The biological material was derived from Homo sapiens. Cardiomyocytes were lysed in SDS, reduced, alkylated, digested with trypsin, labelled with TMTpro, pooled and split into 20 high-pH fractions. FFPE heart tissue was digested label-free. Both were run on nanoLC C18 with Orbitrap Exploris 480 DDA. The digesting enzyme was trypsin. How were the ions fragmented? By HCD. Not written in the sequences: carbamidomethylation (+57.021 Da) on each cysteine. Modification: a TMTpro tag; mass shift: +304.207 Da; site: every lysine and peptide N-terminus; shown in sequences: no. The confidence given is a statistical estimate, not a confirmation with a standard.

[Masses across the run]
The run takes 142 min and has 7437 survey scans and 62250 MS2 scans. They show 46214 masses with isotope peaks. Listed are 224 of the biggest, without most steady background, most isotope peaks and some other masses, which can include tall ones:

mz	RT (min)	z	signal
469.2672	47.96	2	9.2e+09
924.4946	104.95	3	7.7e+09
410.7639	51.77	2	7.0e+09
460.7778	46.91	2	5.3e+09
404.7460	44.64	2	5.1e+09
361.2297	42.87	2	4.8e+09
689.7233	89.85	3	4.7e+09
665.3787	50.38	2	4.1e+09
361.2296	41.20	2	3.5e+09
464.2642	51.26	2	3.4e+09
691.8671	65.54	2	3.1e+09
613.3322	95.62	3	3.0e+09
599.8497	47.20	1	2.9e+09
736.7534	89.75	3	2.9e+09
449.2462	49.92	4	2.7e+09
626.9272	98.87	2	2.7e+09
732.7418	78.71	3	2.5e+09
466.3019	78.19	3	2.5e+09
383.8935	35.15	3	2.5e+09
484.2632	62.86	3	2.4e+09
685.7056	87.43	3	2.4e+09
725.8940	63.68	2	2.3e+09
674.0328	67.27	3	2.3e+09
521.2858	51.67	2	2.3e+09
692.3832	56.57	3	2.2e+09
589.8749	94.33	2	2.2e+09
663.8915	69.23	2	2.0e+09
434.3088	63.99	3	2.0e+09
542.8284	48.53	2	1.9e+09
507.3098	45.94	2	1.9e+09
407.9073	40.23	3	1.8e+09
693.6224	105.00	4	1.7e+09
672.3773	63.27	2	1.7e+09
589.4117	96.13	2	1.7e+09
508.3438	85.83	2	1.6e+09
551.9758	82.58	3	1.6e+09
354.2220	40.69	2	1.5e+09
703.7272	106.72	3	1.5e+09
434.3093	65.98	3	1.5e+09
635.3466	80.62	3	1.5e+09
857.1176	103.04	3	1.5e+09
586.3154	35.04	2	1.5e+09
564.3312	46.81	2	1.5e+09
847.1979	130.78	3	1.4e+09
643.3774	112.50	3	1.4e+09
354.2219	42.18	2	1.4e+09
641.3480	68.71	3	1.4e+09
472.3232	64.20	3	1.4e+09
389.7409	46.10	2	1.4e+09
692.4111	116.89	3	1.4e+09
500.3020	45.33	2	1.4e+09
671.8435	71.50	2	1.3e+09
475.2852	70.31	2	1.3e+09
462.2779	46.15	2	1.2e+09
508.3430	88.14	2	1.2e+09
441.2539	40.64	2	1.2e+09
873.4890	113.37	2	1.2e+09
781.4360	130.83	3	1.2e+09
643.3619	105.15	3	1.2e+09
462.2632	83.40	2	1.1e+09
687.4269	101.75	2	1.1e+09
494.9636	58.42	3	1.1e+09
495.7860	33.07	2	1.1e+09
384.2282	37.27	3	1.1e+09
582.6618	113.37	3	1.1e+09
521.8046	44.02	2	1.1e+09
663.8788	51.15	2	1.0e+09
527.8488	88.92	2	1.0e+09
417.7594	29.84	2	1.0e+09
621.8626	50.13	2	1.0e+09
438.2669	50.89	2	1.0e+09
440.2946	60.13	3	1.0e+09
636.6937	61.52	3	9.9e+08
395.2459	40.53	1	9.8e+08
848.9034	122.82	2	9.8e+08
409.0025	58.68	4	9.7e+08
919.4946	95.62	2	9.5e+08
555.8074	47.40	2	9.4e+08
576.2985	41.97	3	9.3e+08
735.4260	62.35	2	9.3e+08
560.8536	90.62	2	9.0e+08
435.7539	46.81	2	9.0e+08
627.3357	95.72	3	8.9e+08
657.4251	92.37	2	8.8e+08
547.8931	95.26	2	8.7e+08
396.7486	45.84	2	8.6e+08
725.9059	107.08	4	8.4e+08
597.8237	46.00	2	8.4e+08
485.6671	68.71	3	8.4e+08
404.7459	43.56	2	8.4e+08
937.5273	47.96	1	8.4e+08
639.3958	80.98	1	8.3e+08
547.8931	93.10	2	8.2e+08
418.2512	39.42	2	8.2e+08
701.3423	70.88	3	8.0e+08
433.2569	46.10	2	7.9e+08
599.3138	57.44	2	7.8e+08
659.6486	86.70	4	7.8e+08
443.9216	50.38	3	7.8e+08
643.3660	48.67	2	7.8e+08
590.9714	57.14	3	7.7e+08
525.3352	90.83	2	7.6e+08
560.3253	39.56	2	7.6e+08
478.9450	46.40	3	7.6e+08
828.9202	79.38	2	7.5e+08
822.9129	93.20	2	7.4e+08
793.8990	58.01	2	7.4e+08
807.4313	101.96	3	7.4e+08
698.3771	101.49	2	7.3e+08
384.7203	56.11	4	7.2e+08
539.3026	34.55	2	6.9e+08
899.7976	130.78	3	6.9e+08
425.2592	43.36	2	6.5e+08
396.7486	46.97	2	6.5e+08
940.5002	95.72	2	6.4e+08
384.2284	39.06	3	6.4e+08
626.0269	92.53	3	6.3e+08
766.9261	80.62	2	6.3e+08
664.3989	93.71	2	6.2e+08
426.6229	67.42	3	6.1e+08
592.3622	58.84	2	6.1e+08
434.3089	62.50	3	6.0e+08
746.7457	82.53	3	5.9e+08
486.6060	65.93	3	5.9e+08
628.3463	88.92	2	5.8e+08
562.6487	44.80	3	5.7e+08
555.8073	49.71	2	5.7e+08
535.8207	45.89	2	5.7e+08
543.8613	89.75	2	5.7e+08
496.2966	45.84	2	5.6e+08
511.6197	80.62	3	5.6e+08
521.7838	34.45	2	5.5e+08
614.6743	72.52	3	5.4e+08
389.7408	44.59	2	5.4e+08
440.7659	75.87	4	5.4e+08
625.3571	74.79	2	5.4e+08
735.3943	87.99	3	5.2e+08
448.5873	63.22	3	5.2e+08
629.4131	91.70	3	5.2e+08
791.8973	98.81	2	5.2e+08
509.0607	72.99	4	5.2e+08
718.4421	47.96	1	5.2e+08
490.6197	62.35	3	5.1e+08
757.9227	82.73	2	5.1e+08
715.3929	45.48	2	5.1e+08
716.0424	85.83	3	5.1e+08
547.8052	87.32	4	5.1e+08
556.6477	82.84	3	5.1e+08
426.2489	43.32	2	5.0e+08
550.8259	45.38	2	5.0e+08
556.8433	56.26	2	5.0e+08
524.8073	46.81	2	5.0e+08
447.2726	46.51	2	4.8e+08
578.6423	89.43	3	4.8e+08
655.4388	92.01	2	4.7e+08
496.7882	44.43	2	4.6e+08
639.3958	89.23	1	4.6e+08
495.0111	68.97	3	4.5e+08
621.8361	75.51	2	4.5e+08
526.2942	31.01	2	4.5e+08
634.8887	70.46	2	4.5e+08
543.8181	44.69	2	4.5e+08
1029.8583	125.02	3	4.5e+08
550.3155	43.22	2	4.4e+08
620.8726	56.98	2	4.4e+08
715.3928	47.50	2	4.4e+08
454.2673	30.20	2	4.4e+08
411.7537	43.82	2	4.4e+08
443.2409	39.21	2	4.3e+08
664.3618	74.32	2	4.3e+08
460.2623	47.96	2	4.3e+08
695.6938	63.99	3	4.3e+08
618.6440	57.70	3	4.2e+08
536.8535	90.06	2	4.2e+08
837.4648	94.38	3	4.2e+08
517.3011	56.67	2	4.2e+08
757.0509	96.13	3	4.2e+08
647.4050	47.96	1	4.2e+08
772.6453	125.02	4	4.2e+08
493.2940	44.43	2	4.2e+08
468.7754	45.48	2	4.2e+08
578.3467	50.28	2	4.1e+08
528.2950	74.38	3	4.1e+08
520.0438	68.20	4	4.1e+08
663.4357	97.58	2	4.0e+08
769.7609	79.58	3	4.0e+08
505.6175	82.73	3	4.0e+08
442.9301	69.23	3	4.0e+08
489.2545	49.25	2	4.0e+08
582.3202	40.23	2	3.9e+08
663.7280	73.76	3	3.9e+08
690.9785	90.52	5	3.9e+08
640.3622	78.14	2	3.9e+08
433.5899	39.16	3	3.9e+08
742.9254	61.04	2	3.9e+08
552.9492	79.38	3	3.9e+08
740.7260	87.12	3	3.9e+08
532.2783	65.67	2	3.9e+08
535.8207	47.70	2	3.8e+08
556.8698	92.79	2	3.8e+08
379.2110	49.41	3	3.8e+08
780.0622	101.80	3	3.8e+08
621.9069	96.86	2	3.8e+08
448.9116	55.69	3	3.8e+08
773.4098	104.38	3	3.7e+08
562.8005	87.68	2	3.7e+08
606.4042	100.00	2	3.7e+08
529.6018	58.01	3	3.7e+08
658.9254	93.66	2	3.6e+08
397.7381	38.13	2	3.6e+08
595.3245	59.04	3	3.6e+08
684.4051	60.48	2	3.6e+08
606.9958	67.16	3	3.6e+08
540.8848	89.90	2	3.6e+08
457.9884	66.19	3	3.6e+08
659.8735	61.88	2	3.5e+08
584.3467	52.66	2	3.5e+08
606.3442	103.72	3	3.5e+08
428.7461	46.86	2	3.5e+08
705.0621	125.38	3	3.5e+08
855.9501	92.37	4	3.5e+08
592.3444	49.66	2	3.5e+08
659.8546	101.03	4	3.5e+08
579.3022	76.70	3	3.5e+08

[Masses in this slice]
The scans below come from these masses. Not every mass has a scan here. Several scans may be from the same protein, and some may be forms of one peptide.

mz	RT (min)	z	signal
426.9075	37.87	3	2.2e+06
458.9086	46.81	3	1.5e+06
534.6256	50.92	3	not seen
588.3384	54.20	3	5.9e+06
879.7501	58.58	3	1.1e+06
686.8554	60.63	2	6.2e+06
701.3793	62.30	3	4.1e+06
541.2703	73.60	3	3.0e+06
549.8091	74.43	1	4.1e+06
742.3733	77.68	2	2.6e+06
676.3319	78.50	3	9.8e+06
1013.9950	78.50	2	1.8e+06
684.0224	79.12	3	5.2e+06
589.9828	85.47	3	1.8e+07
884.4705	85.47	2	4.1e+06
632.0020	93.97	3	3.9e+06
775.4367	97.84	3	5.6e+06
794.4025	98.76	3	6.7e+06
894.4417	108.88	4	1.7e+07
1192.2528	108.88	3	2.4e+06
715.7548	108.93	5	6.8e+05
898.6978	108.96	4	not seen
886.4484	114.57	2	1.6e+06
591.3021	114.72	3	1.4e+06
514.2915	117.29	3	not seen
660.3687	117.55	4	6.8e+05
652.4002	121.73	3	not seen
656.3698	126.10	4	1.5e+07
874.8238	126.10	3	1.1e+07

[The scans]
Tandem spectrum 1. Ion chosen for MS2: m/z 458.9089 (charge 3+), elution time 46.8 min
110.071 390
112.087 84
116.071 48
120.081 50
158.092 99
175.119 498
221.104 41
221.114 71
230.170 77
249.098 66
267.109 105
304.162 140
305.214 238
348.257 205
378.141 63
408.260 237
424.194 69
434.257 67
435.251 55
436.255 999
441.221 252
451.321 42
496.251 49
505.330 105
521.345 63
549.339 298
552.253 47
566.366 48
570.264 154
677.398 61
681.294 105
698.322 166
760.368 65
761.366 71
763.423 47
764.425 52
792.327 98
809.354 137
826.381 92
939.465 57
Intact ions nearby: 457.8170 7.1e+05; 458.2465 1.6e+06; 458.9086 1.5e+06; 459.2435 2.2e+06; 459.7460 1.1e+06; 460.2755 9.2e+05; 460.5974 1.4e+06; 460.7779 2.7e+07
Interpretation: MIQQEHER (firm)
Peak labels:
110.071 390 H immonium
112.087 84 R-NH3 immonium
116.071 48 unknown
120.081 50 unknown
158.092 99 y1-NH3
175.119 498 y1
221.104 41 unknown
221.114 71 y3++
230.170 77 unknown
249.098 66 internal EH-H2O
267.109 105 internal EH
304.162 140 y2
305.214 238 whole tag
348.257 205 unknown
378.141 63 unknown
408.260 237 a1
424.194 69 y3-NH3
434.257 67 unknown
435.251 55 unknown
436.255 999 b1
441.221 252 y3
451.321 42 unknown
496.251 49 unknown
505.330 105 unknown
521.345 63 a2
549.339 298 b2
552.253 47 y4-H2O
566.366 48 unknown
570.264 154 y4
677.398 61 b3
681.294 105 y5-NH3
698.322 166 y5
760.368 65 unknown
761.366 71 unknown
763.423 47 unknown
764.425 52 unknown
792.327 98 unknown
809.354 137 y6-NH3
826.381 92 y6
939.465 57 y7

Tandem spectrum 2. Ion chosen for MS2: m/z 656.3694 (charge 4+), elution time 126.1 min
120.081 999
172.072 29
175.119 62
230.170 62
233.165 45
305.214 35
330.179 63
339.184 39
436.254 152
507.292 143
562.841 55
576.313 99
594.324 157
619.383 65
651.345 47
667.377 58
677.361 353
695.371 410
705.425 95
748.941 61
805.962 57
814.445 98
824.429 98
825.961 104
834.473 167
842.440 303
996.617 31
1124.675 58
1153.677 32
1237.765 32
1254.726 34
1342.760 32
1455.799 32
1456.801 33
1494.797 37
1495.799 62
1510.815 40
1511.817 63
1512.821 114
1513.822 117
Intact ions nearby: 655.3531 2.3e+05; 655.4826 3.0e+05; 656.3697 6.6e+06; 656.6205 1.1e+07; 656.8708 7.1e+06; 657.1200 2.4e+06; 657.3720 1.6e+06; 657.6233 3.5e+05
Interpretation: MASTFIGNSTAIQELFKR (firm)
Peak labels:
120.081 999 F immonium
172.072 29 internal GN
175.119 62 y1
230.170 62 unknown
233.165 45 unknown
305.214 35 whole tag
330.179 63 unknown
339.184 39 unknown
436.254 152 b1
507.292 143 b2
562.841 55 y6++
576.313 99 b3-H2O
594.324 157 b3
619.383 65 y7++
651.345 47 unknown
667.377 58 a4
677.361 353 b4-H2O
695.371 410 b4
705.425 95 y9++
748.941 61 y10++
805.962 57 y11++
814.445 98 a5
824.429 98 b5-H2O
825.961 104 y12-NH3++
834.473 167 y12++
842.440 303 b5
996.617 31 y5
1124.675 58 y6
1153.677 32 unknown
1237.765 32 y7
1254.726 34 unknown
1342.760 32 unknown
1455.799 32 unknown
1456.801 33 unknown
1494.797 37 unknown
1495.799 62 unknown
1510.815 40 unknown
1511.817 63 unknown
1512.821 114 unknown
1513.822 117 unknown

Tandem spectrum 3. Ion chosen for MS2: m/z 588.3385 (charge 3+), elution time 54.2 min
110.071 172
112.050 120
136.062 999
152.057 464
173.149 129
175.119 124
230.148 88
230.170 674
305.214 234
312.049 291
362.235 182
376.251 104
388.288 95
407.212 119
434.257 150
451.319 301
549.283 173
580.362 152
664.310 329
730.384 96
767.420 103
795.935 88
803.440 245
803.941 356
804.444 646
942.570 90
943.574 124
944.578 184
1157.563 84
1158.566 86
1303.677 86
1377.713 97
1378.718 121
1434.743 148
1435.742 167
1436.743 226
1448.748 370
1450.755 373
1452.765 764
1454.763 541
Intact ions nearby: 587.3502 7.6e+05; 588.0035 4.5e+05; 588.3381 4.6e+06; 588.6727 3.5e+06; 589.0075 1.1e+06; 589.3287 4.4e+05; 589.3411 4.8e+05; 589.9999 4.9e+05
Interpretation: EDDSKEK (good)
Peak labels:
110.071 172 unknown
112.050 120 unknown
136.062 999 unknown
152.057 464 unknown
173.149 129 unknown
175.119 124 unknown
230.148 88 unknown
230.170 674 unknown
305.214 234 whole tag
312.049 291 unknown
362.235 182 unknown
376.251 104 unknown
388.288 95 unknown
407.212 119 unknown
434.257 150 b1
451.319 301 y1
549.283 173 b2
580.362 152 y2
664.310 329 b3
730.384 96 unknown
767.420 103 unknown
795.935 88 unknown
803.440 245 unknown
803.941 356 unknown
804.444 646 unknown
942.570 90 unknown
943.574 124 unknown
944.578 184 unknown
1157.563 84 unknown
1158.566 86 unknown
1303.677 86 unknown
1377.713 97 unknown
1378.718 121 unknown
1434.743 148 unknown
1435.742 167 unknown
1436.743 226 unknown
1448.748 370 unknown
1450.755 373 unknown
1452.765 764 unknown
1454.763 541 unknown

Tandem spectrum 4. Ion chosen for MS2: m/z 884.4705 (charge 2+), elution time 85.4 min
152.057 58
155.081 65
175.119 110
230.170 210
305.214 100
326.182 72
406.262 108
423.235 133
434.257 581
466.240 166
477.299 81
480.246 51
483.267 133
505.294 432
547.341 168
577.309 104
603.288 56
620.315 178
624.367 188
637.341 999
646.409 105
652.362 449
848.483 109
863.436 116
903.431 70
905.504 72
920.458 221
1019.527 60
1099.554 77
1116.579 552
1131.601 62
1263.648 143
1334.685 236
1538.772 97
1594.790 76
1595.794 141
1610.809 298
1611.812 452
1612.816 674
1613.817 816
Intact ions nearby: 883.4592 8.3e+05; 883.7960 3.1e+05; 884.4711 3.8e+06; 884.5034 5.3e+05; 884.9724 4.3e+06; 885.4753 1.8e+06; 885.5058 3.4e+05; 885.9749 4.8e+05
Interpretation: EAFPVGPEPGPPGGR (firm)
Peak labels:
152.057 58 unknown
155.081 65 internal GP
175.119 110 y1
230.170 210 unknown
305.214 100 whole tag
326.182 72 unknown
406.262 108 a1
423.235 133 unknown
434.257 581 b1
466.240 166 y5-NH3
477.299 81 a2
480.246 51 internal PVGPE
483.267 133 y5
505.294 432 b2
547.341 168 unknown
577.309 104 unknown
603.288 56 unknown
620.315 178 y7-NH3
624.367 188 a3
637.341 999 y7
646.409 105 unknown
652.362 449 b3
848.483 109 b5
863.436 116 y9
903.431 70 y10-NH3
905.504 72 b6
920.458 221 y10
1019.527 60 y11
1099.554 77 y12-NH3
1116.579 552 y12
1131.601 62 b8
1263.648 143 y13
1334.685 236 y14
1538.772 97 unknown
1594.790 76 unknown
1595.794 141 unknown
1610.809 298 unknown
1611.812 452 unknown
1612.816 674 unknown
1613.817 816 unknown

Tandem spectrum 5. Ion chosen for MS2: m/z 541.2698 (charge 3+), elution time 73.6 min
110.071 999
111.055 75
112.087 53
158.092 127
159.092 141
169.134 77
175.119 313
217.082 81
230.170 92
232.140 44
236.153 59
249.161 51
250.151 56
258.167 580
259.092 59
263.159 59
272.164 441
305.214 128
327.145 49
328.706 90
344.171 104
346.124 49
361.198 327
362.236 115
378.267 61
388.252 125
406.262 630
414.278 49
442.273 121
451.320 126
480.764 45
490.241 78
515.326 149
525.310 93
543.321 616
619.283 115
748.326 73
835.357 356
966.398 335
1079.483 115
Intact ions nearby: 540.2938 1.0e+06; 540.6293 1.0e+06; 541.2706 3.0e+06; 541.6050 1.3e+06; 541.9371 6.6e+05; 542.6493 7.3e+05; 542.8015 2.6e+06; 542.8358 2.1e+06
Interpretation: THLMSEEEWR (firm)
Peak labels:
110.071 999 H immonium
111.055 75 unknown
112.087 53 R-NH3 immonium
158.092 127 y1-NH3
159.092 141 W immonium
169.134 77 unknown
175.119 313 y1
217.082 81 internal SE
230.170 92 unknown
232.140 44 unknown
236.153 59 unknown
249.161 51 unknown
250.151 56 unknown
258.167 580 unknown
259.092 59 internal EE
263.159 59 b2-H2O++
272.164 441 b2++
305.214 128 whole tag
327.145 49 unknown
328.706 90 b3++
344.171 104 y2-NH3
346.124 49 internal SEE
361.198 327 y2
362.236 115 unknown
378.267 61 a1
388.252 125 unknown
406.262 630 b1
414.278 49 unknown
442.273 121 unknown
451.320 126 unknown
480.764 45 unknown
490.241 78 y3
515.326 149 a2
525.310 93 b2-H2O
543.321 616 b2
619.283 115 y4
748.326 73 y5
835.357 356 y6
966.398 335 y7
1079.483 115 y8

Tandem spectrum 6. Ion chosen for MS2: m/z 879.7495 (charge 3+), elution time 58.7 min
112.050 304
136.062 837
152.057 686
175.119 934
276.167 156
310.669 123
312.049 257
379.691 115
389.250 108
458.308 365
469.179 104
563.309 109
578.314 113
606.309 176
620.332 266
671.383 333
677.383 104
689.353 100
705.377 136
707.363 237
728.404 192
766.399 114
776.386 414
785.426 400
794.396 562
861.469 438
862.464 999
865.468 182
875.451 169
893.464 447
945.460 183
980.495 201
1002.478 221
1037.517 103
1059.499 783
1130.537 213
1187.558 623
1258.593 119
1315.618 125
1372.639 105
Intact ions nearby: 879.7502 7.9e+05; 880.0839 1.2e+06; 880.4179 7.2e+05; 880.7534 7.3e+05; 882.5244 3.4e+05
Interpretation: SGGGGSSVSGGGGGGGAGAGGCGGPGGALTR (firm)
Peak labels:
112.050 304 unknown
136.062 837 unknown
152.057 686 unknown
175.119 934 y1
276.167 156 y2
310.669 123 unknown
312.049 257 unknown
379.691 115 unknown
389.250 108 y3
458.308 365 unknown
469.179 104 unknown
563.309 109 b4
578.314 113 unknown
606.309 176 unknown
620.332 266 b5
671.383 333 y7
677.383 104 unknown
689.353 100 b6-H2O
705.377 136 unknown
707.363 237 b6
728.404 192 y8
766.399 114 a7
776.386 414 b7-H2O
785.426 400 y9
794.396 562 b7
861.469 438 unknown
862.464 999 unknown
865.468 182 a8
875.451 169 b8-H2O
893.464 447 b8
945.460 183 y10
980.495 201 b9
1002.478 221 y11
1037.517 103 b10
1059.499 783 y12
1130.537 213 y13
1187.558 623 y14
1258.593 119 y15
1315.618 125 y16
1372.639 105 y17

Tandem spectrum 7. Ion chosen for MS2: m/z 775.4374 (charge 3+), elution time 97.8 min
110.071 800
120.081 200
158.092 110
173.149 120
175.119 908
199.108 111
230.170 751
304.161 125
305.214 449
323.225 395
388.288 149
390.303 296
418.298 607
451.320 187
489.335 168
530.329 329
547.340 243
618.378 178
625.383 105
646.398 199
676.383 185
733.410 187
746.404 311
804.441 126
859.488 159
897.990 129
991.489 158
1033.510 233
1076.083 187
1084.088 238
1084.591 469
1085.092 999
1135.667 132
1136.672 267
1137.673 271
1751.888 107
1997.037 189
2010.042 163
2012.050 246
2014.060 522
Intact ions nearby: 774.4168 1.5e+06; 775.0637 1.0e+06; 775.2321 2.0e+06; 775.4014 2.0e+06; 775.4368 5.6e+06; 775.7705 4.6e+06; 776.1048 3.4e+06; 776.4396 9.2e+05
Interpretation: IEEQNDKISELIER (firm)
Peak labels:
110.071 800 unknown
120.081 200 unknown
158.092 110 y1-NH3
173.149 120 unknown
175.119 908 y1
199.108 111 unknown
230.170 751 unknown
304.161 125 y2
305.214 449 whole tag
323.225 395 unknown
388.288 149 unknown
390.303 296 a1
418.298 607 b1
451.320 187 unknown
489.335 168 unknown
530.329 329 y4
547.340 243 b2
618.378 178 unknown
625.383 105 unknown
646.398 199 y8++
676.383 185 b3
733.410 187 b7++
746.404 311 y6
804.441 126 b4
859.488 159 y7
897.990 129 b10++
991.489 158 unknown
1033.510 233 b6
1076.083 187 unknown
1084.088 238 unknown
1084.591 469 unknown
1085.092 999 unknown
1135.667 132 unknown
1136.672 267 unknown
1137.673 271 unknown
1751.888 107 unknown
1997.037 189 unknown
2010.042 163 unknown
2012.050 246 unknown
2014.060 522 unknown

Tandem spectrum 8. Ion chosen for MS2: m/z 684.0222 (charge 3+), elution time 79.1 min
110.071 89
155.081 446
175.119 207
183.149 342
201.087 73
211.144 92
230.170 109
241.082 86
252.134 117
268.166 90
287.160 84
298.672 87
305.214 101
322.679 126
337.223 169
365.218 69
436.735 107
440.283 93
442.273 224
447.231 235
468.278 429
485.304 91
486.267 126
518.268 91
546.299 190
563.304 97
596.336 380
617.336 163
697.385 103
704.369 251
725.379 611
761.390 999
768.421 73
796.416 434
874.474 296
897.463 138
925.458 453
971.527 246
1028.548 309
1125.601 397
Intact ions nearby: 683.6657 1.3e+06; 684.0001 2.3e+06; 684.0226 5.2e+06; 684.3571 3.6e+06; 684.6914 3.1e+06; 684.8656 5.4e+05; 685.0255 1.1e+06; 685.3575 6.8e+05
Interpretation: YQEAEPGPLGSAVGSQR (firm)
Peak labels:
110.071 89 unknown
155.081 446 internal PG
175.119 207 y1
183.149 342 internal PL-CO
201.087 73 internal EA
211.144 92 internal PL
230.170 109 unknown
241.082 86 unknown
252.134 117 internal PGP
268.166 90 internal GPL
287.160 84 unknown
298.672 87 unknown
305.214 101 whole tag
322.679 126 unknown
337.223 169 unknown
365.218 69 internal PGPL
436.735 107 unknown
440.283 93 a1
442.273 224 unknown
447.231 235 y4
468.278 429 b1
485.304 91 unknown
486.267 126 y10++
518.268 91 unknown
546.299 190 y5
563.304 97 y12++
596.336 380 b2
617.336 163 y6
697.385 103 a3
704.369 251 y7
725.379 611 b3
761.390 999 y8
768.421 73 a4
796.416 434 b4
874.474 296 y9
897.463 138 a5
925.458 453 b5
971.527 246 y10
1028.548 309 y11
1125.601 397 y12

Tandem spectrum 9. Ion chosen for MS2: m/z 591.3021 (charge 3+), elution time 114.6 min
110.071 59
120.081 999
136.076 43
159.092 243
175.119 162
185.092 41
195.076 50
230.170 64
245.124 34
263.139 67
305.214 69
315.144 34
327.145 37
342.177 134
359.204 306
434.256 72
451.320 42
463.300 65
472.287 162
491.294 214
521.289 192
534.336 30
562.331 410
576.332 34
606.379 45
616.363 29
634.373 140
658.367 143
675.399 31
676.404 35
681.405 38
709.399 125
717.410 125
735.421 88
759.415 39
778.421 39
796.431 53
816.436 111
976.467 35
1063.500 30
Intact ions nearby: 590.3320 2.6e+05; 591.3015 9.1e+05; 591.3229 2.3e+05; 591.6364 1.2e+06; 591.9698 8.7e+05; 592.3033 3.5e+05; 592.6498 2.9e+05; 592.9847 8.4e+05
Interpretation: WAFSCGTWLPSR (firm)
Peak labels:
110.071 59 unknown
120.081 999 F immonium
136.076 43 unknown
159.092 243 W immonium
175.119 162 y1
185.092 41 internal PS
195.076 50 unknown
230.170 64 unknown
245.124 34 y2-NH3
263.139 67 unknown
305.214 69 whole tag
315.144 34 unknown
327.145 37 unknown
342.177 134 y3-NH3
359.204 306 y3
434.256 72 unknown
451.320 42 unknown
463.300 65 a1
472.287 162 y4
491.294 214 b1
521.289 192 unknown
534.336 30 a2
562.331 410 b2
576.332 34 unknown
606.379 45 unknown
616.363 29 unknown
634.373 140 unknown
658.367 143 y5
675.399 31 unknown
676.404 35 unknown
681.405 38 a3
709.399 125 b3
717.410 125 unknown
735.421 88 unknown
759.415 39 y6
778.421 39 b4-H2O
796.431 53 b4
816.436 111 y7
976.467 35 y8
1063.500 30 y9

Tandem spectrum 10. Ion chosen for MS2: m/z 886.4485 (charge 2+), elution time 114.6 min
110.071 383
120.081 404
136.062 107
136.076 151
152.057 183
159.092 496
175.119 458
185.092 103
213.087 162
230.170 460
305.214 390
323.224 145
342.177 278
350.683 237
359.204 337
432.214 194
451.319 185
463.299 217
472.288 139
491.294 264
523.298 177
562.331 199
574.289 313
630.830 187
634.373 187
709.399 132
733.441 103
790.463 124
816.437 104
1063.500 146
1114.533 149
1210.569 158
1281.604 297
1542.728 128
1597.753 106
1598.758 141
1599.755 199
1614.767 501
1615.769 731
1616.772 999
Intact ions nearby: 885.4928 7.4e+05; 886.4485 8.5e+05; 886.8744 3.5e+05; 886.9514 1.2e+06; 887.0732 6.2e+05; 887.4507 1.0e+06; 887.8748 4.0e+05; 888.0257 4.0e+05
Same neutral mass as scan 9, in a different charge state and at about the same time. Shared peaks include scan 9's b1, b2, b3, y1, y3, y4, y7 and y9.
Interpretation: WAFSCGTWLPSR (firm)
Peak labels:
110.071 383 unknown
120.081 404 F immonium
136.062 107 unknown
136.076 151 unknown
152.057 183 unknown
159.092 496 W immonium
175.119 458 y1
185.092 103 unknown
213.087 162 unknown
230.170 460 unknown
305.214 390 whole tag
323.224 145 unknown
342.177 278 y3-NH3
350.683 237 unknown
359.204 337 y3
432.214 194 unknown
451.319 185 unknown
463.299 217 a1
472.288 139 y4
491.294 264 b1
523.298 177 unknown
562.331 199 b2
574.289 313 unknown
630.830 187 unknown
634.373 187 unknown
709.399 132 b3
733.441 103 unknown
790.463 124 unknown
816.437 104 y7
1063.500 146 y9
1114.533 149 b7
1210.569 158 y10
1281.604 297 y11
1542.728 128 unknown
1597.753 106 unknown
1598.758 141 unknown
1599.755 199 unknown
1614.767 501 unknown
1615.769 731 unknown
1616.772 999 unknown

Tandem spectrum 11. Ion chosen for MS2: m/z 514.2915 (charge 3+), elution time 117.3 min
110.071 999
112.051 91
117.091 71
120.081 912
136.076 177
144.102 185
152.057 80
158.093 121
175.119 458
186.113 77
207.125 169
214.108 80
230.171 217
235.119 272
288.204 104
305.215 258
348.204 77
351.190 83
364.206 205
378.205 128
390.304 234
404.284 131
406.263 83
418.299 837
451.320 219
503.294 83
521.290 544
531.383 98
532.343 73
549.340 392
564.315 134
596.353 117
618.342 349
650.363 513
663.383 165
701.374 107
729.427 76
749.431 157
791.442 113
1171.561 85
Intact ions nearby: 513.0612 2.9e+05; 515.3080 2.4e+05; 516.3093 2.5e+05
Interpretation: IMNQVFQSLR as its M+1 isotope (firm)
Peak labels:
110.071 999 unknown
112.051 91 unknown
117.091 71 unknown
120.081 912 F immonium
136.076 177 unknown
144.102 185 unknown
152.057 80 unknown
158.093 121 y1-NH3
175.119 458 y1
186.113 77 unknown
207.125 169 unknown
214.108 80 unknown
230.171 217 unknown
235.119 272 unknown
288.204 104 y2
305.215 258 whole tag
348.204 77 unknown
351.190 83 unknown
364.206 205 unknown
378.205 128 unknown
390.304 234 a1
404.284 131 unknown
406.263 83 unknown
418.299 837 b1
451.320 219 unknown
503.294 83 y4
521.290 544 unknown
531.383 98 unknown
532.343 73 unknown
549.340 392 b2
564.315 134 unknown
596.353 117 unknown
618.342 349 unknown
650.363 513 y5
663.383 165 b3
701.374 107 unknown
729.427 76 unknown
749.431 157 y6
791.442 113 b4
1171.561 85 unknown

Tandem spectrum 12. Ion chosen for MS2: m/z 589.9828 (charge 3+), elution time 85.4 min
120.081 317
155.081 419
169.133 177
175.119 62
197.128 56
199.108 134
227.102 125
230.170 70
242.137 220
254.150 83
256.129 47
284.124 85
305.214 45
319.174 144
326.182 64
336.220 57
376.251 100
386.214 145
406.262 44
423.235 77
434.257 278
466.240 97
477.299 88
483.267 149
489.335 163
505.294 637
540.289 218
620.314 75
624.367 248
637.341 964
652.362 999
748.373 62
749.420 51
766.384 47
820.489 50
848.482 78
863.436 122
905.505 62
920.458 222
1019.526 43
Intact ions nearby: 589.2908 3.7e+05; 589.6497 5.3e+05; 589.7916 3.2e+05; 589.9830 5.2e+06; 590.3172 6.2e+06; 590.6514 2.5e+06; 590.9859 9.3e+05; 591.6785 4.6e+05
The same neutral mass as scan 4, at another charge and at about the same time. Recurring here: scan 4's b5, b6, y1, y5, y7, y9, y10 and y11.
Interpretation: EAFPVGPEPGPPGGR (firm)
Peak labels:
120.081 317 F immonium
155.081 419 internal GP
169.133 177 internal PV-CO
175.119 62 y1
197.128 56 internal PV
199.108 134 internal PE-CO
227.102 125 internal PE
230.170 70 unknown
242.137 220 y5++
254.150 83 internal PVG
256.129 47 unknown
284.124 85 internal GPE
305.214 45 whole tag
319.174 144 y7++
326.182 64 unknown
336.220 57 unknown
376.251 100 unknown
386.214 145 y4
406.262 44 a1
423.235 77 unknown
434.257 278 b1
466.240 97 y5-NH3
477.299 88 a2
483.267 149 y5
489.335 163 unknown
505.294 637 b2
540.289 218 y6
620.314 75 y7-NH3
624.367 248 a3
637.341 964 y7
652.362 999 b3
748.373 62 y8-H2O
749.420 51 b4
766.384 47 y8
820.489 50 a5
848.482 78 b5
863.436 122 y9
905.505 62 b6
920.458 222 y10
1019.526 43 y11

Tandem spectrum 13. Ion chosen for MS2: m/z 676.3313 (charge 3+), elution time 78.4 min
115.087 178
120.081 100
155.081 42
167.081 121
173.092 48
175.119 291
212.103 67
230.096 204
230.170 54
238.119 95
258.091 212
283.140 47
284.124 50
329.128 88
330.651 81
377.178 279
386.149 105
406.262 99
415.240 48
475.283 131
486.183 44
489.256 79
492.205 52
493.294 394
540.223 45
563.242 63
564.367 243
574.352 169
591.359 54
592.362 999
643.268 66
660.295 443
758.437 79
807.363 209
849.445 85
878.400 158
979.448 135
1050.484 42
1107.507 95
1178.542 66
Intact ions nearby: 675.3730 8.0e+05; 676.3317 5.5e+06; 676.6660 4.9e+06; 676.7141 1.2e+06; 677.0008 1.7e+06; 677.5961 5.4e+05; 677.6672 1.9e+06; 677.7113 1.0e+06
Interpretation: TSVPCAGATAFPADSDR (firm)
Peak labels:
115.087 178 unknown
120.081 100 F immonium
155.081 42 internal AT-H2O
167.081 121 unknown
173.092 48 internal AT
175.119 291 y1
212.103 67 unknown
230.096 204 internal PC-CO
230.170 54 unknown
238.119 95 unknown
258.091 212 internal PC
283.140 47 unknown
284.124 50 internal PAD
329.128 88 internal PCA
330.651 81 y6++
377.178 279 y3
386.149 105 internal PCAG
406.262 99 b1
415.240 48 unknown
475.283 131 b2-H2O
486.183 44 internal PADSD
489.256 79 unknown
492.205 52 y4
493.294 394 b2
540.223 45 unknown
563.242 63 y5
564.367 243 a3
574.352 169 b3-H2O
591.359 54 unknown
592.362 999 b3
643.268 66 y6-NH3
660.295 443 y6
758.437 79 unknown
807.363 209 y7
849.445 85 b5
878.400 158 y8
979.448 135 y9
1050.484 42 y10
1107.507 95 y11
1178.542 66 y12

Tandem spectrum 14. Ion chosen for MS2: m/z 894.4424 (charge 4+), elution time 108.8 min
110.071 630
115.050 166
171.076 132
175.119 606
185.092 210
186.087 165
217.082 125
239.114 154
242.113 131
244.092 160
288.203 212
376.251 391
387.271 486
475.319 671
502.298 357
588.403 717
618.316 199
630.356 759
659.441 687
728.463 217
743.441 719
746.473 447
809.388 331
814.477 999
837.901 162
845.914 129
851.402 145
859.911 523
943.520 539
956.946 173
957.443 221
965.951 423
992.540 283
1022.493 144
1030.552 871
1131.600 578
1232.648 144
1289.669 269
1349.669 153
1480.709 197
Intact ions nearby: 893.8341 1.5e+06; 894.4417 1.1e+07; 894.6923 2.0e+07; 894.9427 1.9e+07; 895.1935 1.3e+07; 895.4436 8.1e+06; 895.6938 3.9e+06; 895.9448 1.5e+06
Interpretation: AVLASMDNENMHTPDIGGQGTTSEAIQDVIR (firm)
Peak labels:
110.071 630 H immonium
115.050 166 internal GG
171.076 132 unknown
175.119 606 y1
185.092 210 unknown
186.087 165 internal GQ
217.082 125 internal SE
239.114 154 internal HT
242.113 131 unknown
244.092 160 internal NE
288.203 212 y2
376.251 391 b1
387.271 486 y3
475.319 671 b2
502.298 357 y4
588.403 717 b3
618.316 199 unknown
630.356 759 y5
659.441 687 b4
728.463 217 b5-H2O
743.441 719 y6
746.473 447 b5
809.388 331 b12++
814.477 999 y7
837.901 162 unknown
845.914 129 unknown
851.402 145 b13-NH3++
859.911 523 b13++
943.520 539 y8
956.946 173 b15-H2O++
957.443 221 b15-NH3++
965.951 423 b15++
992.540 283 b7
1022.493 144 b16++
1030.552 871 y9
1131.600 578 y10
1232.648 144 y11
1289.669 269 y12
1349.669 153 b10
1480.709 197 b11

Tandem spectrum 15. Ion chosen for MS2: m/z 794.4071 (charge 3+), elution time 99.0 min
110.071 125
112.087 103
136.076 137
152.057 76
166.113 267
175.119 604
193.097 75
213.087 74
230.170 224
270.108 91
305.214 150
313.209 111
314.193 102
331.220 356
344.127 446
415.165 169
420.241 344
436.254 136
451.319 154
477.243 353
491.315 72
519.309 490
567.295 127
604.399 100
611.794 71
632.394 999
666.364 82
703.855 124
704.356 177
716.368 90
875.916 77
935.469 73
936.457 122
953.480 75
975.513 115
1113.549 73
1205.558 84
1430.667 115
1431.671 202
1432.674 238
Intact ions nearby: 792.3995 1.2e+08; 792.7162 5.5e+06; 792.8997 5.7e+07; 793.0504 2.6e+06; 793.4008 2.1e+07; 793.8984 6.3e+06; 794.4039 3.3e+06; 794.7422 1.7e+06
Interpretation: DVIPMDALGPDGYSTVDRR (good)
Peak labels:
110.071 125 unknown
112.087 103 R-NH3 immonium
136.076 137 Y immonium
152.057 76 unknown
166.113 267 y2++
175.119 604 y1
193.097 75 unknown
213.087 74 internal PD
230.170 224 unknown
270.108 91 internal GPD
305.214 150 whole tag
313.209 111 y2-H2O
314.193 102 y2-NH3
331.220 356 y2
344.127 446 internal PMD
415.165 169 internal PMDA
420.241 344 b1
436.254 136 unknown
451.319 154 unknown
477.243 353 y8++
491.315 72 a2
519.309 490 b2
567.295 127 unknown
604.399 100 a3
611.794 71 y11++
632.394 999 b3
666.364 82 unknown
703.855 124 y13++
704.356 177 y13++ isotope
716.368 90 y6-NH3
875.916 77 unknown
935.469 73 y8-H2O
936.457 122 y8-NH3
953.480 75 y8
975.513 115 b6
1113.549 73 unknown
1205.558 84 y11-NH3
1430.667 115 unknown
1431.671 202 unknown
1432.674 238 unknown

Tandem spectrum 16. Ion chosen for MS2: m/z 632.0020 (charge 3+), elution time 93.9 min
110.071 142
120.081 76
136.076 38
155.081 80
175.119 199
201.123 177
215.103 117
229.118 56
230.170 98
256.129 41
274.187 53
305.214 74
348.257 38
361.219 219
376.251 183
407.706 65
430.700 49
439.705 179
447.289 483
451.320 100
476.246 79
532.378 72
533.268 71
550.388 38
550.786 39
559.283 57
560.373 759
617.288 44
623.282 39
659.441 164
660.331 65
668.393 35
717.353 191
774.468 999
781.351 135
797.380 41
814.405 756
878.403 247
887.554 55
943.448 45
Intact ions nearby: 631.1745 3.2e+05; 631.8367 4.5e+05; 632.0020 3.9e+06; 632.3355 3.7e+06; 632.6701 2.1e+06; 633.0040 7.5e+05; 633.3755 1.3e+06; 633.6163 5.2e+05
Interpretation: AALVDLEPGTM[Oxidation]DSVR (firm)
Peak labels:
110.071 142 unknown
120.081 76 unknown
136.076 38 unknown
155.081 80 internal PG
175.119 199 y1
201.123 177 internal DL-CO
215.103 117 internal VD
229.118 56 internal DL
230.170 98 unknown
256.129 41 internal PGT
274.187 53 y2
305.214 74 whole tag
348.257 38 a1
361.219 219 y3
376.251 183 b1
407.706 65 y8-CH4SO++
430.700 49 y8-H2O++
439.705 179 y8++
447.289 483 b2
451.320 100 unknown
476.246 79 y4
532.378 72 a3
533.268 71 unknown
550.388 38 unknown
550.786 39 unknown
559.283 57 y5-CH4SO
560.373 759 b3
617.288 44 unknown
623.282 39 y5
659.441 164 b4
660.331 65 y6-CH4SO
668.393 35 unknown
717.353 191 y7-CH4SO
774.468 999 b5
781.351 135 y7
797.380 41 unknown
814.405 756 y8-CH4SO
878.403 247 y8
887.554 55 b6
943.448 45 y9-CH4SO

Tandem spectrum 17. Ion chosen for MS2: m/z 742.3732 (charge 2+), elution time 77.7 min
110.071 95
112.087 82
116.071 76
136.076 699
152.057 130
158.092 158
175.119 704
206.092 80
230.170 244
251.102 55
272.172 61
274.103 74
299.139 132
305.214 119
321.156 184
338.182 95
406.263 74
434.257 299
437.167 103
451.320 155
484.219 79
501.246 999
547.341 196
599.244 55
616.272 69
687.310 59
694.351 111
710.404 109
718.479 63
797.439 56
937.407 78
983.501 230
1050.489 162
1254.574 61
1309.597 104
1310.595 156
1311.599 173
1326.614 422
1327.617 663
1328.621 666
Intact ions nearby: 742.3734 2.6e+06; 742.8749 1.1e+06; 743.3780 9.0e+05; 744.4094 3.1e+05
Interpretation: EIYSADYYR (firm)
Peak labels:
110.071 95 unknown
112.087 82 R-NH3 immonium
116.071 76 unknown
136.076 699 Y immonium
152.057 130 unknown
158.092 158 y1-NH3
175.119 704 y1
206.092 80 unknown
230.170 244 unknown
251.102 55 internal YS
272.172 61 unknown
274.103 74 internal SAD
299.139 132 unknown
305.214 119 whole tag
321.156 184 y2-NH3
338.182 95 y2
406.263 74 a1
434.257 299 b1
437.167 103 internal YSAD
451.320 155 unknown
484.219 79 y3-NH3
501.246 999 y3
547.341 196 b2
599.244 55 y4-NH3
616.272 69 y4
687.310 59 y5
694.351 111 unknown
710.404 109 b3
718.479 63 unknown
797.439 56 b4
937.407 78 y7
983.501 230 b6
1050.489 162 y8
1254.574 61 unknown
1309.597 104 unknown
1310.595 156 unknown
1311.599 173 unknown
1326.614 422 unknown
1327.617 663 unknown
1328.621 666 unknown

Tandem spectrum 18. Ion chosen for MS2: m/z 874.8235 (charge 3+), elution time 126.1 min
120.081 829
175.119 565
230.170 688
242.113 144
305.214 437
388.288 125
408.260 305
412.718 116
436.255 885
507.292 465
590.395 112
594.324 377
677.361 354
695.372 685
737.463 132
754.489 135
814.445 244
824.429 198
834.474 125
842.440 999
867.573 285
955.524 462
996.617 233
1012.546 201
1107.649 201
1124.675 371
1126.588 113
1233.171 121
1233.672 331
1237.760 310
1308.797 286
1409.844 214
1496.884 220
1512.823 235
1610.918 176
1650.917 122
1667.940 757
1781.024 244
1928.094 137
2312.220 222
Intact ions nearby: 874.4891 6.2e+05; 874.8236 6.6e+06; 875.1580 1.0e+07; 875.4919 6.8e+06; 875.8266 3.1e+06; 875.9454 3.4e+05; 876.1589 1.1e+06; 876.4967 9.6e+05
Same neutral mass as scan 2, at another charge and at about the same time. Shared peaks include scan 2's b3, b4, b5, y1, y5, y6, y7 and y12++.
Interpretation: MASTFIGNSTAIQELFKR (firm)
Peak labels:
120.081 829 F immonium
175.119 565 y1
230.170 688 unknown
242.113 144 unknown
305.214 437 whole tag
388.288 125 unknown
408.260 305 a1
412.718 116 unknown
436.255 885 b1
507.292 465 b2
590.395 112 y2-NH3
594.324 377 b3
677.361 354 b4-H2O
695.372 685 b4
737.463 132 y3-NH3
754.489 135 y3
814.445 244 a5
824.429 198 b5-H2O
834.474 125 y12++
842.440 999 b5
867.573 285 y4
955.524 462 b6
996.617 233 y5
1012.546 201 b7
1107.649 201 y6-NH3
1124.675 371 y6
1126.588 113 b8
1233.171 121 unknown
1233.672 331 unknown
1237.760 310 y7
1308.797 286 y8
1409.844 214 y9
1496.884 220 y10
1512.823 235 unknown
1610.918 176 y11
1650.917 122 y12-NH3
1667.940 757 y12
1781.024 244 y13
1928.094 137 y14
2312.220 222 unknown

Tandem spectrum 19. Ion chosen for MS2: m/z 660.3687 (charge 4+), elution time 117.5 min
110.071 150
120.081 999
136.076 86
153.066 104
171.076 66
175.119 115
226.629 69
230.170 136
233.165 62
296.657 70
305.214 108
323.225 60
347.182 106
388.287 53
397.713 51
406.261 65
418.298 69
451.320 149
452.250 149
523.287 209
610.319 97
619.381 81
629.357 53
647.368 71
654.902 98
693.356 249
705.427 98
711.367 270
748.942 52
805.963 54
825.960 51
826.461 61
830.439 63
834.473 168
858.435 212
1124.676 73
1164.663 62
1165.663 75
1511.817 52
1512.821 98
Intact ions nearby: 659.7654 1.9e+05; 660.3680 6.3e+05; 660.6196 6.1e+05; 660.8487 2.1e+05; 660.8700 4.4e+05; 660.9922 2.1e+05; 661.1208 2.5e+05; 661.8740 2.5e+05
Compared with scan 18, the neutral mass is about 16.00 Da heavier. Recurring here: that scan's y1, y6 and y12++. Moved by the same mass: scan 18's b1 to 452.250, b2 to 523.287, b3 to 610.319, b4 to 711.367, b5 to 858.435.
Interpretation: M[Oxidation]ASTFIGNSTAIQELFKR (good)
Peak labels:
110.071 150 unknown
120.081 999 F immonium
136.076 86 unknown
153.066 104 unknown
171.076 66 unknown
175.119 115 y1
226.629 69 unknown
230.170 136 unknown
233.165 62 unknown
296.657 70 unknown
305.214 108 whole tag
323.225 60 unknown
347.182 106 unknown
388.287 53 unknown
397.713 51 unknown
406.261 65 unknown
418.298 69 unknown
451.320 149 unknown
452.250 149 b1
523.287 209 b2
610.319 97 b3
619.381 81 y7++
629.357 53 unknown
647.368 71 b4-CH4SO
654.902 98 y8++
693.356 249 b4-H2O
705.427 98 y9++
711.367 270 b4
748.942 52 y10++
805.963 54 y11++
825.960 51 y12-NH3++
826.461 61 y12-NH3++ isotope
830.439 63 a5
834.473 168 y12++
858.435 212 b5
1124.676 73 y6
1164.663 62 unknown
1165.663 75 unknown
1511.817 52 unknown
1512.821 98 unknown

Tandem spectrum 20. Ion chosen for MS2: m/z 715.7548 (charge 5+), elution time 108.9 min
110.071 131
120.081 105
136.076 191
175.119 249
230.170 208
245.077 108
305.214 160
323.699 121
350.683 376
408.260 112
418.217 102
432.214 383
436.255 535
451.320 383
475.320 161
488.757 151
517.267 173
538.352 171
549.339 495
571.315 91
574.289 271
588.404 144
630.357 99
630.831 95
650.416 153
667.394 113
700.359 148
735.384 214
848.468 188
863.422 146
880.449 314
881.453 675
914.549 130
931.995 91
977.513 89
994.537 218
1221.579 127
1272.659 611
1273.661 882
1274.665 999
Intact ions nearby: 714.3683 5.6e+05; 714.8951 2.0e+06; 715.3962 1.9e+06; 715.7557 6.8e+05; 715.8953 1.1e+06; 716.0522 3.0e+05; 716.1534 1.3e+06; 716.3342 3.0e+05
Same neutral mass as scan 14, at another charge and at about the same time. Shared peaks include that scan's b2, b3, y1 and y5.
Interpretation: AVLASMDNENMHTPDIGGQGTTSEAIQDVIR (tentative)
Peak labels:
110.071 131 H immonium
120.081 105 unknown
136.076 191 unknown
175.119 249 y1
230.170 208 unknown
245.077 108 unknown
305.214 160 whole tag
323.699 121 unknown
350.683 376 unknown
408.260 112 unknown
418.217 102 unknown
432.214 383 unknown
436.255 535 unknown
451.320 383 unknown
475.320 161 b2
488.757 151 unknown
517.267 173 unknown
538.352 171 unknown
549.339 495 unknown
571.315 91 unknown
574.289 271 unknown
588.404 144 b3
630.357 99 y5
630.831 95 unknown
650.416 153 unknown
667.394 113 unknown
700.359 148 y13-H2O++
735.384 214 unknown
848.468 188 unknown
863.422 146 unknown
880.449 314 y17++
881.453 675 unknown
914.549 130 unknown
931.995 91 unknown
977.513 89 unknown
994.537 218 unknown
1221.579 127 unknown
1272.659 611 unknown
1273.661 882 unknown
1274.665 999 unknown
Looks chimeric with: SIDDLEDELYAQK (3+), giving y1 451.320, y3 650.416, b4 735.384, b5 848.468, b6 977.513, b8 1221.579

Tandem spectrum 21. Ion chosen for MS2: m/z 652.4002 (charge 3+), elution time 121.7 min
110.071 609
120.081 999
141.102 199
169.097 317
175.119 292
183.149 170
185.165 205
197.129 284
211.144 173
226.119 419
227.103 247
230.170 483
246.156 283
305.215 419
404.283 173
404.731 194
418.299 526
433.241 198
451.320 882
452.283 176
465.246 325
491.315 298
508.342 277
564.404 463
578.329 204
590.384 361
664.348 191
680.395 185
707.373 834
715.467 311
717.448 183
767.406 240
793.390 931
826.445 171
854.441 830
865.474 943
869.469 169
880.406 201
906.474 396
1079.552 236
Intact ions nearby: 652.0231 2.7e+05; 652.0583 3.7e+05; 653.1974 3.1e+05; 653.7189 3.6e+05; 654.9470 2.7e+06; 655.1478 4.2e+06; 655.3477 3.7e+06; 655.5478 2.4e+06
Interpretation: unknown

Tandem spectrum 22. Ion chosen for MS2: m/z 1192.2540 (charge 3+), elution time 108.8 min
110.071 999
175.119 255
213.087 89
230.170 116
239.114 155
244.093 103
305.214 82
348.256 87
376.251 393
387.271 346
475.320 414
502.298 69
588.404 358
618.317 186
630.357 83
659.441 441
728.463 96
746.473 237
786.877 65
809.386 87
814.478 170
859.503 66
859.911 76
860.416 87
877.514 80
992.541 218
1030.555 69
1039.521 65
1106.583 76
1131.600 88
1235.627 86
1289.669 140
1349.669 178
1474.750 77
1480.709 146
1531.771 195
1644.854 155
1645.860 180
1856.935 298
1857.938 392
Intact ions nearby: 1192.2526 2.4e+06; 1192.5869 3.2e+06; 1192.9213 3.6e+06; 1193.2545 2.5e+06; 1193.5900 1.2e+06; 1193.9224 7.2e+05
Same neutral mass as scan 14, in a different charge state and at about the same time. Recurring here: that scan's y1, y3, y4, y5, y7, y9, y10 and y12.
Interpretation: AVLASMDNENMHTPDIGGQGTTSEAIQDVIR (firm)
Peak labels:
110.071 999 H immonium
175.119 255 y1
213.087 89 internal PD
230.170 116 unknown
239.114 155 internal HT
244.093 103 internal NE
305.214 82 whole tag
348.256 87 a1
376.251 393 b1
387.271 346 y3
475.320 414 b2
502.298 69 y4
588.404 358 b3
618.317 186 unknown
630.357 83 y5
659.441 441 b4
728.463 96 b5-H2O
746.473 237 b5
786.877 65 unknown
809.386 87 b12++
814.478 170 y7
859.503 66 b6-H2O
859.911 76 b13++
860.416 87 b13++ isotope
877.514 80 b6
992.541 218 b7
1030.555 69 y9
1039.521 65 unknown
1106.583 76 b8
1131.600 88 y10
1235.627 86 b9
1289.669 140 y12
1349.669 178 b10
1474.750 77 y14
1480.709 146 b11
1531.771 195 y15
1644.854 155 y16
1645.860 180 y16 isotope
1856.935 298 y18
1857.938 392 y18 isotope

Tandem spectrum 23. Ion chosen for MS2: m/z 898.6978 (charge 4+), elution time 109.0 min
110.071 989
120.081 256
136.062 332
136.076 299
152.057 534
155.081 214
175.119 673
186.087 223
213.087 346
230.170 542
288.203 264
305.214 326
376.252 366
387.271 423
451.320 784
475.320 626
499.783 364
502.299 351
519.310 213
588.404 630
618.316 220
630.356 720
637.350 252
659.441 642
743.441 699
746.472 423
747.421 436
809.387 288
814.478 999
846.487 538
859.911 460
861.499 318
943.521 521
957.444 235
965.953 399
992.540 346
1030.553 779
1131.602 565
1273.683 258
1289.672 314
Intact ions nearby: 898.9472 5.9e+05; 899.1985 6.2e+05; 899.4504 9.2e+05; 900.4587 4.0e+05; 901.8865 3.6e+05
Interpretation: AVLASMDNENMHTP[Oxidation]DIGGQGTTSEAIQDVIR as its M+1 isotope (good)
Peak labels:
110.071 989 H immonium
120.081 256 unknown
136.062 332 unknown
136.076 299 unknown
152.057 534 unknown
155.081 214 unknown
175.119 673 y1
186.087 223 internal GQ
213.087 346 unknown
230.170 542 unknown
288.203 264 y2
305.214 326 whole tag
376.252 366 b1
387.271 423 y3
451.320 784 unknown
475.320 626 b2
499.783 364 unknown
502.299 351 y4
519.310 213 unknown
588.404 630 b3
618.316 220 unknown
630.356 720 y5
637.350 252 unknown
659.441 642 b4
743.441 699 y6
746.472 423 b5
747.421 436 unknown
809.387 288 b12++
814.478 999 y7
846.487 538 unknown
859.911 460 b13++
861.499 318 unknown
943.521 521 y8
957.444 235 unknown
965.953 399 unknown
992.540 346 b7
1030.553 779 y9
1131.602 565 y10
1273.683 258 unknown
1289.672 314 y12

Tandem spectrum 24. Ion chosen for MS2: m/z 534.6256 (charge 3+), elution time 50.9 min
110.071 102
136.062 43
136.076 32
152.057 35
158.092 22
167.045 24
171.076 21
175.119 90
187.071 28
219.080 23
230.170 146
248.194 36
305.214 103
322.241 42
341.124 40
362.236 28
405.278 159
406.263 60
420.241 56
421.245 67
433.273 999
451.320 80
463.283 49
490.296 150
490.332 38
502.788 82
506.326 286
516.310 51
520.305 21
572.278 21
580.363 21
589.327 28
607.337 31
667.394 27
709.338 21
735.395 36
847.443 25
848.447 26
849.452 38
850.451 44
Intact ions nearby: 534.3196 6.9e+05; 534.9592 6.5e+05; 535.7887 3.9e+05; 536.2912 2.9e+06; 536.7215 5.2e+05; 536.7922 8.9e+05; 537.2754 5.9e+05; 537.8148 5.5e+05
Interpretation: GASSAGEASEK (firm)
Peak labels:
110.071 102 unknown
136.062 43 unknown
136.076 32 unknown
152.057 35 unknown
158.092 22 unknown
167.045 24 unknown
171.076 21 unknown
175.119 90 unknown
187.071 28 internal GE
219.080 23 unknown
230.170 146 unknown
248.194 36 unknown
305.214 103 whole tag
322.241 42 unknown
341.124 40 unknown
362.236 28 b1
405.278 159 a2
406.263 60 unknown
420.241 56 unknown
421.245 67 unknown
433.273 999 b2
451.320 80 y1
463.283 49 unknown
490.296 150 unknown
490.332 38 unknown
502.788 82 unknown
506.326 286 unknown
516.310 51 unknown
520.305 21 b3
572.278 21 unknown
580.363 21 y2
589.327 28 b4-H2O
607.337 31 b4
667.394 27 y3
709.338 21 unknown
735.395 36 b6
847.443 25 unknown
848.447 26 unknown
849.452 38 unknown
850.451 44 y5-NH3

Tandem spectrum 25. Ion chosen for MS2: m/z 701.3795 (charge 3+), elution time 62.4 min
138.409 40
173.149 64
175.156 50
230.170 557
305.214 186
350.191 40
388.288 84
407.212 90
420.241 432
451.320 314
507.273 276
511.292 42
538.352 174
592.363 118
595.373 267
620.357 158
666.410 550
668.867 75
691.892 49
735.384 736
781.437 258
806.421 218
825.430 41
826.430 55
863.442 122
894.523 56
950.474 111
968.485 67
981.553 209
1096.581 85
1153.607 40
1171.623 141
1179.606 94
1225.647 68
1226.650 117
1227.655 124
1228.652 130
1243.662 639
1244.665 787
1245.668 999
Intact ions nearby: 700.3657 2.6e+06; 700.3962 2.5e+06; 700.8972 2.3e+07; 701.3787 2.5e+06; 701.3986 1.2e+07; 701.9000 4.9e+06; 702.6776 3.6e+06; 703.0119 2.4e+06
Interpretation: QDTTSIQQGETASK (tentative); M[Oxidation]EEISLANLDTNK (speculative)
Peak labels (first sequence):
138.409 40 unknown
173.149 64 unknown
175.156 50 unknown
230.170 557 unknown
305.214 186 whole tag
350.191 40 unknown
388.288 84 unknown
407.212 90 unknown
420.241 432 y5++
451.320 314 y1
507.273 276 unknown
511.292 42 unknown
538.352 174 y2
592.363 118 y3-NH3
595.373 267 unknown
620.357 158 unknown
666.410 550 unknown
668.867 75 unknown
691.892 49 unknown
735.384 736 unknown
781.437 258 unknown
806.421 218 unknown
825.430 41 unknown
826.430 55 y13-H2O++
863.442 122 unknown
894.523 56 unknown
950.474 111 unknown
968.485 67 unknown
981.553 209 unknown
1096.581 85 unknown
1153.607 40 unknown
1171.623 141 unknown
1179.606 94 unknown
1225.647 68 unknown
1226.650 117 unknown
1227.655 124 unknown
1228.652 130 unknown
1243.662 639 unknown
1244.665 787 unknown
1245.668 999 unknown

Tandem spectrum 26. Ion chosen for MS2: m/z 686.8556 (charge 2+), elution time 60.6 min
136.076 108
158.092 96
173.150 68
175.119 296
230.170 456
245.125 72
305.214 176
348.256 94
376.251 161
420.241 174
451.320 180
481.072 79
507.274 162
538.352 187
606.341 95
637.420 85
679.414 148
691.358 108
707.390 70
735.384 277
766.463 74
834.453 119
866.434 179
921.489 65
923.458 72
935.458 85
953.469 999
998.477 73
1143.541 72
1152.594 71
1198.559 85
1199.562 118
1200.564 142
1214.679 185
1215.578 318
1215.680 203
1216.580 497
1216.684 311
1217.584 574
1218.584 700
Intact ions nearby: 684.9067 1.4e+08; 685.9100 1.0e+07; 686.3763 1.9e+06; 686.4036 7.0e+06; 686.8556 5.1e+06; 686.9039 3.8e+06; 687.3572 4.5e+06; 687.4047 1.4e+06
Interpretation: DSPSYGSLSR (firm)
Peak labels:
136.076 108 Y immonium
158.092 96 y1-NH3
173.150 68 unknown
175.119 296 y1
230.170 456 unknown
245.125 72 y2-NH3
305.214 176 whole tag
348.256 94 unknown
376.251 161 unknown
420.241 174 b1
451.320 180 unknown
481.072 79 unknown
507.274 162 b2
538.352 187 unknown
606.341 95 unknown
637.420 85 unknown
679.414 148 unknown
691.358 108 b4
707.390 70 unknown
735.384 277 unknown
766.463 74 unknown
834.453 119 unknown
866.434 179 y8
921.489 65 unknown
923.458 72 unknown
935.458 85 y9-H2O
953.469 999 y9
998.477 73 b7
1143.541 72 unknown
1152.594 71 unknown
1198.559 85 unknown
1199.562 118 unknown
1200.564 142 unknown
1214.679 185 unknown
1215.578 318 unknown
1215.680 203 unknown
1216.580 497 unknown
1216.684 311 unknown
1217.584 574 unknown
1218.584 700 unknown

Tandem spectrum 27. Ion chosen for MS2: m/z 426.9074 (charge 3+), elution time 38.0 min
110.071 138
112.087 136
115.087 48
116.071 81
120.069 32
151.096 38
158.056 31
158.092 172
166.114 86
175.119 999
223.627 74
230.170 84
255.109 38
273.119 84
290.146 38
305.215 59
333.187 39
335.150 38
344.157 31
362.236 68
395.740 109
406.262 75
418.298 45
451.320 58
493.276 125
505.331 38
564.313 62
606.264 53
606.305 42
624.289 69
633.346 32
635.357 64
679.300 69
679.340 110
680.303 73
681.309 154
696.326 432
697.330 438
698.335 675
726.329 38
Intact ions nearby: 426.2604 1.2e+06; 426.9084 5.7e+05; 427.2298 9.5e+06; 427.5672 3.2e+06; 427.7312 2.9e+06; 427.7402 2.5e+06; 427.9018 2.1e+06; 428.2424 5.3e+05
Interpretation: RSPSVDSAR (tentative)
Peak labels:
110.071 138 unknown
112.087 136 R-NH3 immonium
115.087 48 unknown
116.071 81 unknown
120.069 32 unknown
151.096 38 unknown
158.056 31 unknown
158.092 172 y1-NH3
166.114 86 unknown
175.119 999 y1
223.627 74 unknown
230.170 84 unknown
255.109 38 unknown
273.119 84 unknown
290.146 38 unknown
305.215 59 whole tag
333.187 39 y3
335.150 38 unknown
344.157 31 unknown
362.236 68 unknown
395.740 109 unknown
406.262 75 unknown
418.298 45 unknown
451.320 58 unknown
493.276 125 unknown
505.331 38 unknown
564.313 62 unknown
606.264 53 unknown
606.305 42 unknown
624.289 69 unknown
633.346 32 unknown
635.357 64 unknown
679.300 69 unknown
679.340 110 unknown
680.303 73 unknown
681.309 154 unknown
696.326 432 unknown
697.330 438 unknown
698.335 675 unknown
726.329 38 unknown

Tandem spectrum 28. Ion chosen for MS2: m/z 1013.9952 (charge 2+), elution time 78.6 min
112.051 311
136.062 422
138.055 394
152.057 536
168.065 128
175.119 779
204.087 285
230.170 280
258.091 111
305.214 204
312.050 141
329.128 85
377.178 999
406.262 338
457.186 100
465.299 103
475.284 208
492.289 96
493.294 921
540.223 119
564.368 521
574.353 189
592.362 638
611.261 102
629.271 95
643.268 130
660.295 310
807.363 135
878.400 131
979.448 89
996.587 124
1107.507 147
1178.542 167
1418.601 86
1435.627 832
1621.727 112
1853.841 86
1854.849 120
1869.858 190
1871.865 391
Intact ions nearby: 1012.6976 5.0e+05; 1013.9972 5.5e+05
Same neutral mass as scan 13, in a different charge state and at about the same time. Shared peaks include that scan's y1, y3, y6, y7, y8, y9, y11 and y12.
Interpretation: TSVPCAGATAFPADSDR (firm)
Peak labels:
112.051 311 unknown
136.062 422 unknown
138.055 394 unknown
152.057 536 unknown
168.065 128 unknown
175.119 779 y1
204.087 285 unknown
230.170 280 unknown
258.091 111 internal PC
305.214 204 whole tag
312.050 141 unknown
329.128 85 internal PCA
377.178 999 y3
406.262 338 b1
457.186 100 internal PCAGA
465.299 103 a2
475.284 208 b2-H2O
492.289 96 unknown
493.294 921 b2
540.223 119 unknown
564.368 521 a3
574.353 189 b3-H2O
592.362 638 b3
611.261 102 unknown
629.271 95 unknown
643.268 130 y6-NH3
660.295 310 y6
807.363 135 y7
878.400 131 y8
979.448 89 y9
996.587 124 unknown
1107.507 147 y11
1178.542 167 y12
1418.601 86 y14-NH3
1435.627 832 y14
1621.727 112 y16
1853.841 86 unknown
1854.849 120 unknown
1869.858 190 unknown
1871.865 391 unknown

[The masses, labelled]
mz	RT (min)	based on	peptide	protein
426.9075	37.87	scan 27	RSPSVDSAR (uncertain)	ARVCF, if the peptide is right
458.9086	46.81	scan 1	MIQQEHER	CLASRP
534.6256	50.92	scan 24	GASSAGEASEK	ARVCF
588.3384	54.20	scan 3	EDDSKEK	GFM1
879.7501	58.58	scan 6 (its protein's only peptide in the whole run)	SGGGGSSVSGGGGGGGAGAGGCGGPGGALTR	MPND (rests on one peptide)
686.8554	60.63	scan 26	DSPSYGSLSR	ARVCF
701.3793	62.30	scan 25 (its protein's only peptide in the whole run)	QDTTSIQQGETASK (uncertain)	SLC35A1, if the peptide is right (rests on one peptide)
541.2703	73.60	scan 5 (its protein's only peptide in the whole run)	THLMSEEEWR	CKS2 (rests on one peptide)
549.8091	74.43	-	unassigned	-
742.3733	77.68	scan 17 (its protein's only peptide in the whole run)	EIYSADYYR	ROR1 (rests on one peptide)
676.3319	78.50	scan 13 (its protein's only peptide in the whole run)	TSVPCAGATAFPADSDR	ATG4B (rests on one peptide)
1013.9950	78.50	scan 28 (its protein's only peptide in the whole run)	TSVPCAGATAFPADSDR	ATG4B (rests on one peptide)
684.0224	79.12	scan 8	YQEAEPGPLGSAVGSQR	ARVCF
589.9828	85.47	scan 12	EAFPVGPEPGPPGGR	ARVCF
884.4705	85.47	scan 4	EAFPVGPEPGPPGGR	ARVCF
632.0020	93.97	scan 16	AALVDLEPGTM[Oxidation]DSVR	TUBB6
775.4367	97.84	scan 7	IEEQNDKISELIER	FKBP15
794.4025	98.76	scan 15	DVIPMDALGPDGYSTVDRR	ARVCF
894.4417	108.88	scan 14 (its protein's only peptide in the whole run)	AVLASMDNENMHTPDIGGQGTTSEAIQDVIR	IDH3G (rests on one peptide)
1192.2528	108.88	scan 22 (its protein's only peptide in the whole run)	AVLASMDNENMHTPDIGGQGTTSEAIQDVIR	IDH3G (rests on one peptide)
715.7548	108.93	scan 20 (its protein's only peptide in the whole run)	AVLASMDNENMHTPDIGGQGTTSEAIQDVIR (uncertain)	IDH3G, if the peptide is right (rests on one peptide)
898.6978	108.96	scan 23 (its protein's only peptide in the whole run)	AVLASMDNENMHTP[Oxidation]DIGGQGTTSEAIQDVIR as its M+1 isotope	IDH3G (rests on one peptide)
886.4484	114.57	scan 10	WAFSCGTWLPSR	AASDHPPT
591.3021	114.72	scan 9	WAFSCGTWLPSR	AASDHPPT
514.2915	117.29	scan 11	IMNQVFQSLR as its M+1 isotope	FKBP15
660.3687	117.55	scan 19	M[Oxidation]ASTFIGNSTAIQELFKR	TUBB6
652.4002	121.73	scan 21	unassigned	-
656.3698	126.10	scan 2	MASTFIGNSTAIQELFKR	TUBB6
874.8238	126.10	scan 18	MASTFIGNSTAIQELFKR	TUBB6

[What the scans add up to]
- Scans 2, 16, 18 and 19: 2 peptides of Tubulin beta-6 chain (TUBB6, Q9BUF5). These scans cover residues 63-77 and 363-380 of its 446 residues.
- Scans 4, 8, 12, 15, 24 and 26: 5 peptides of Splicing regulator ARVCF (ARVCF, O00192). These scans cover residues 197-206, 234-248, 592-608, 889-907 and 913-923 of its 962 residues. Scan 27 may belong here too.
- Scans 7 and 11: 2 peptides of FK506-binding protein 15 (FKBP15, Q5T1M5). These scans cover residues 588-601 and 890-899 of its 1219 residues.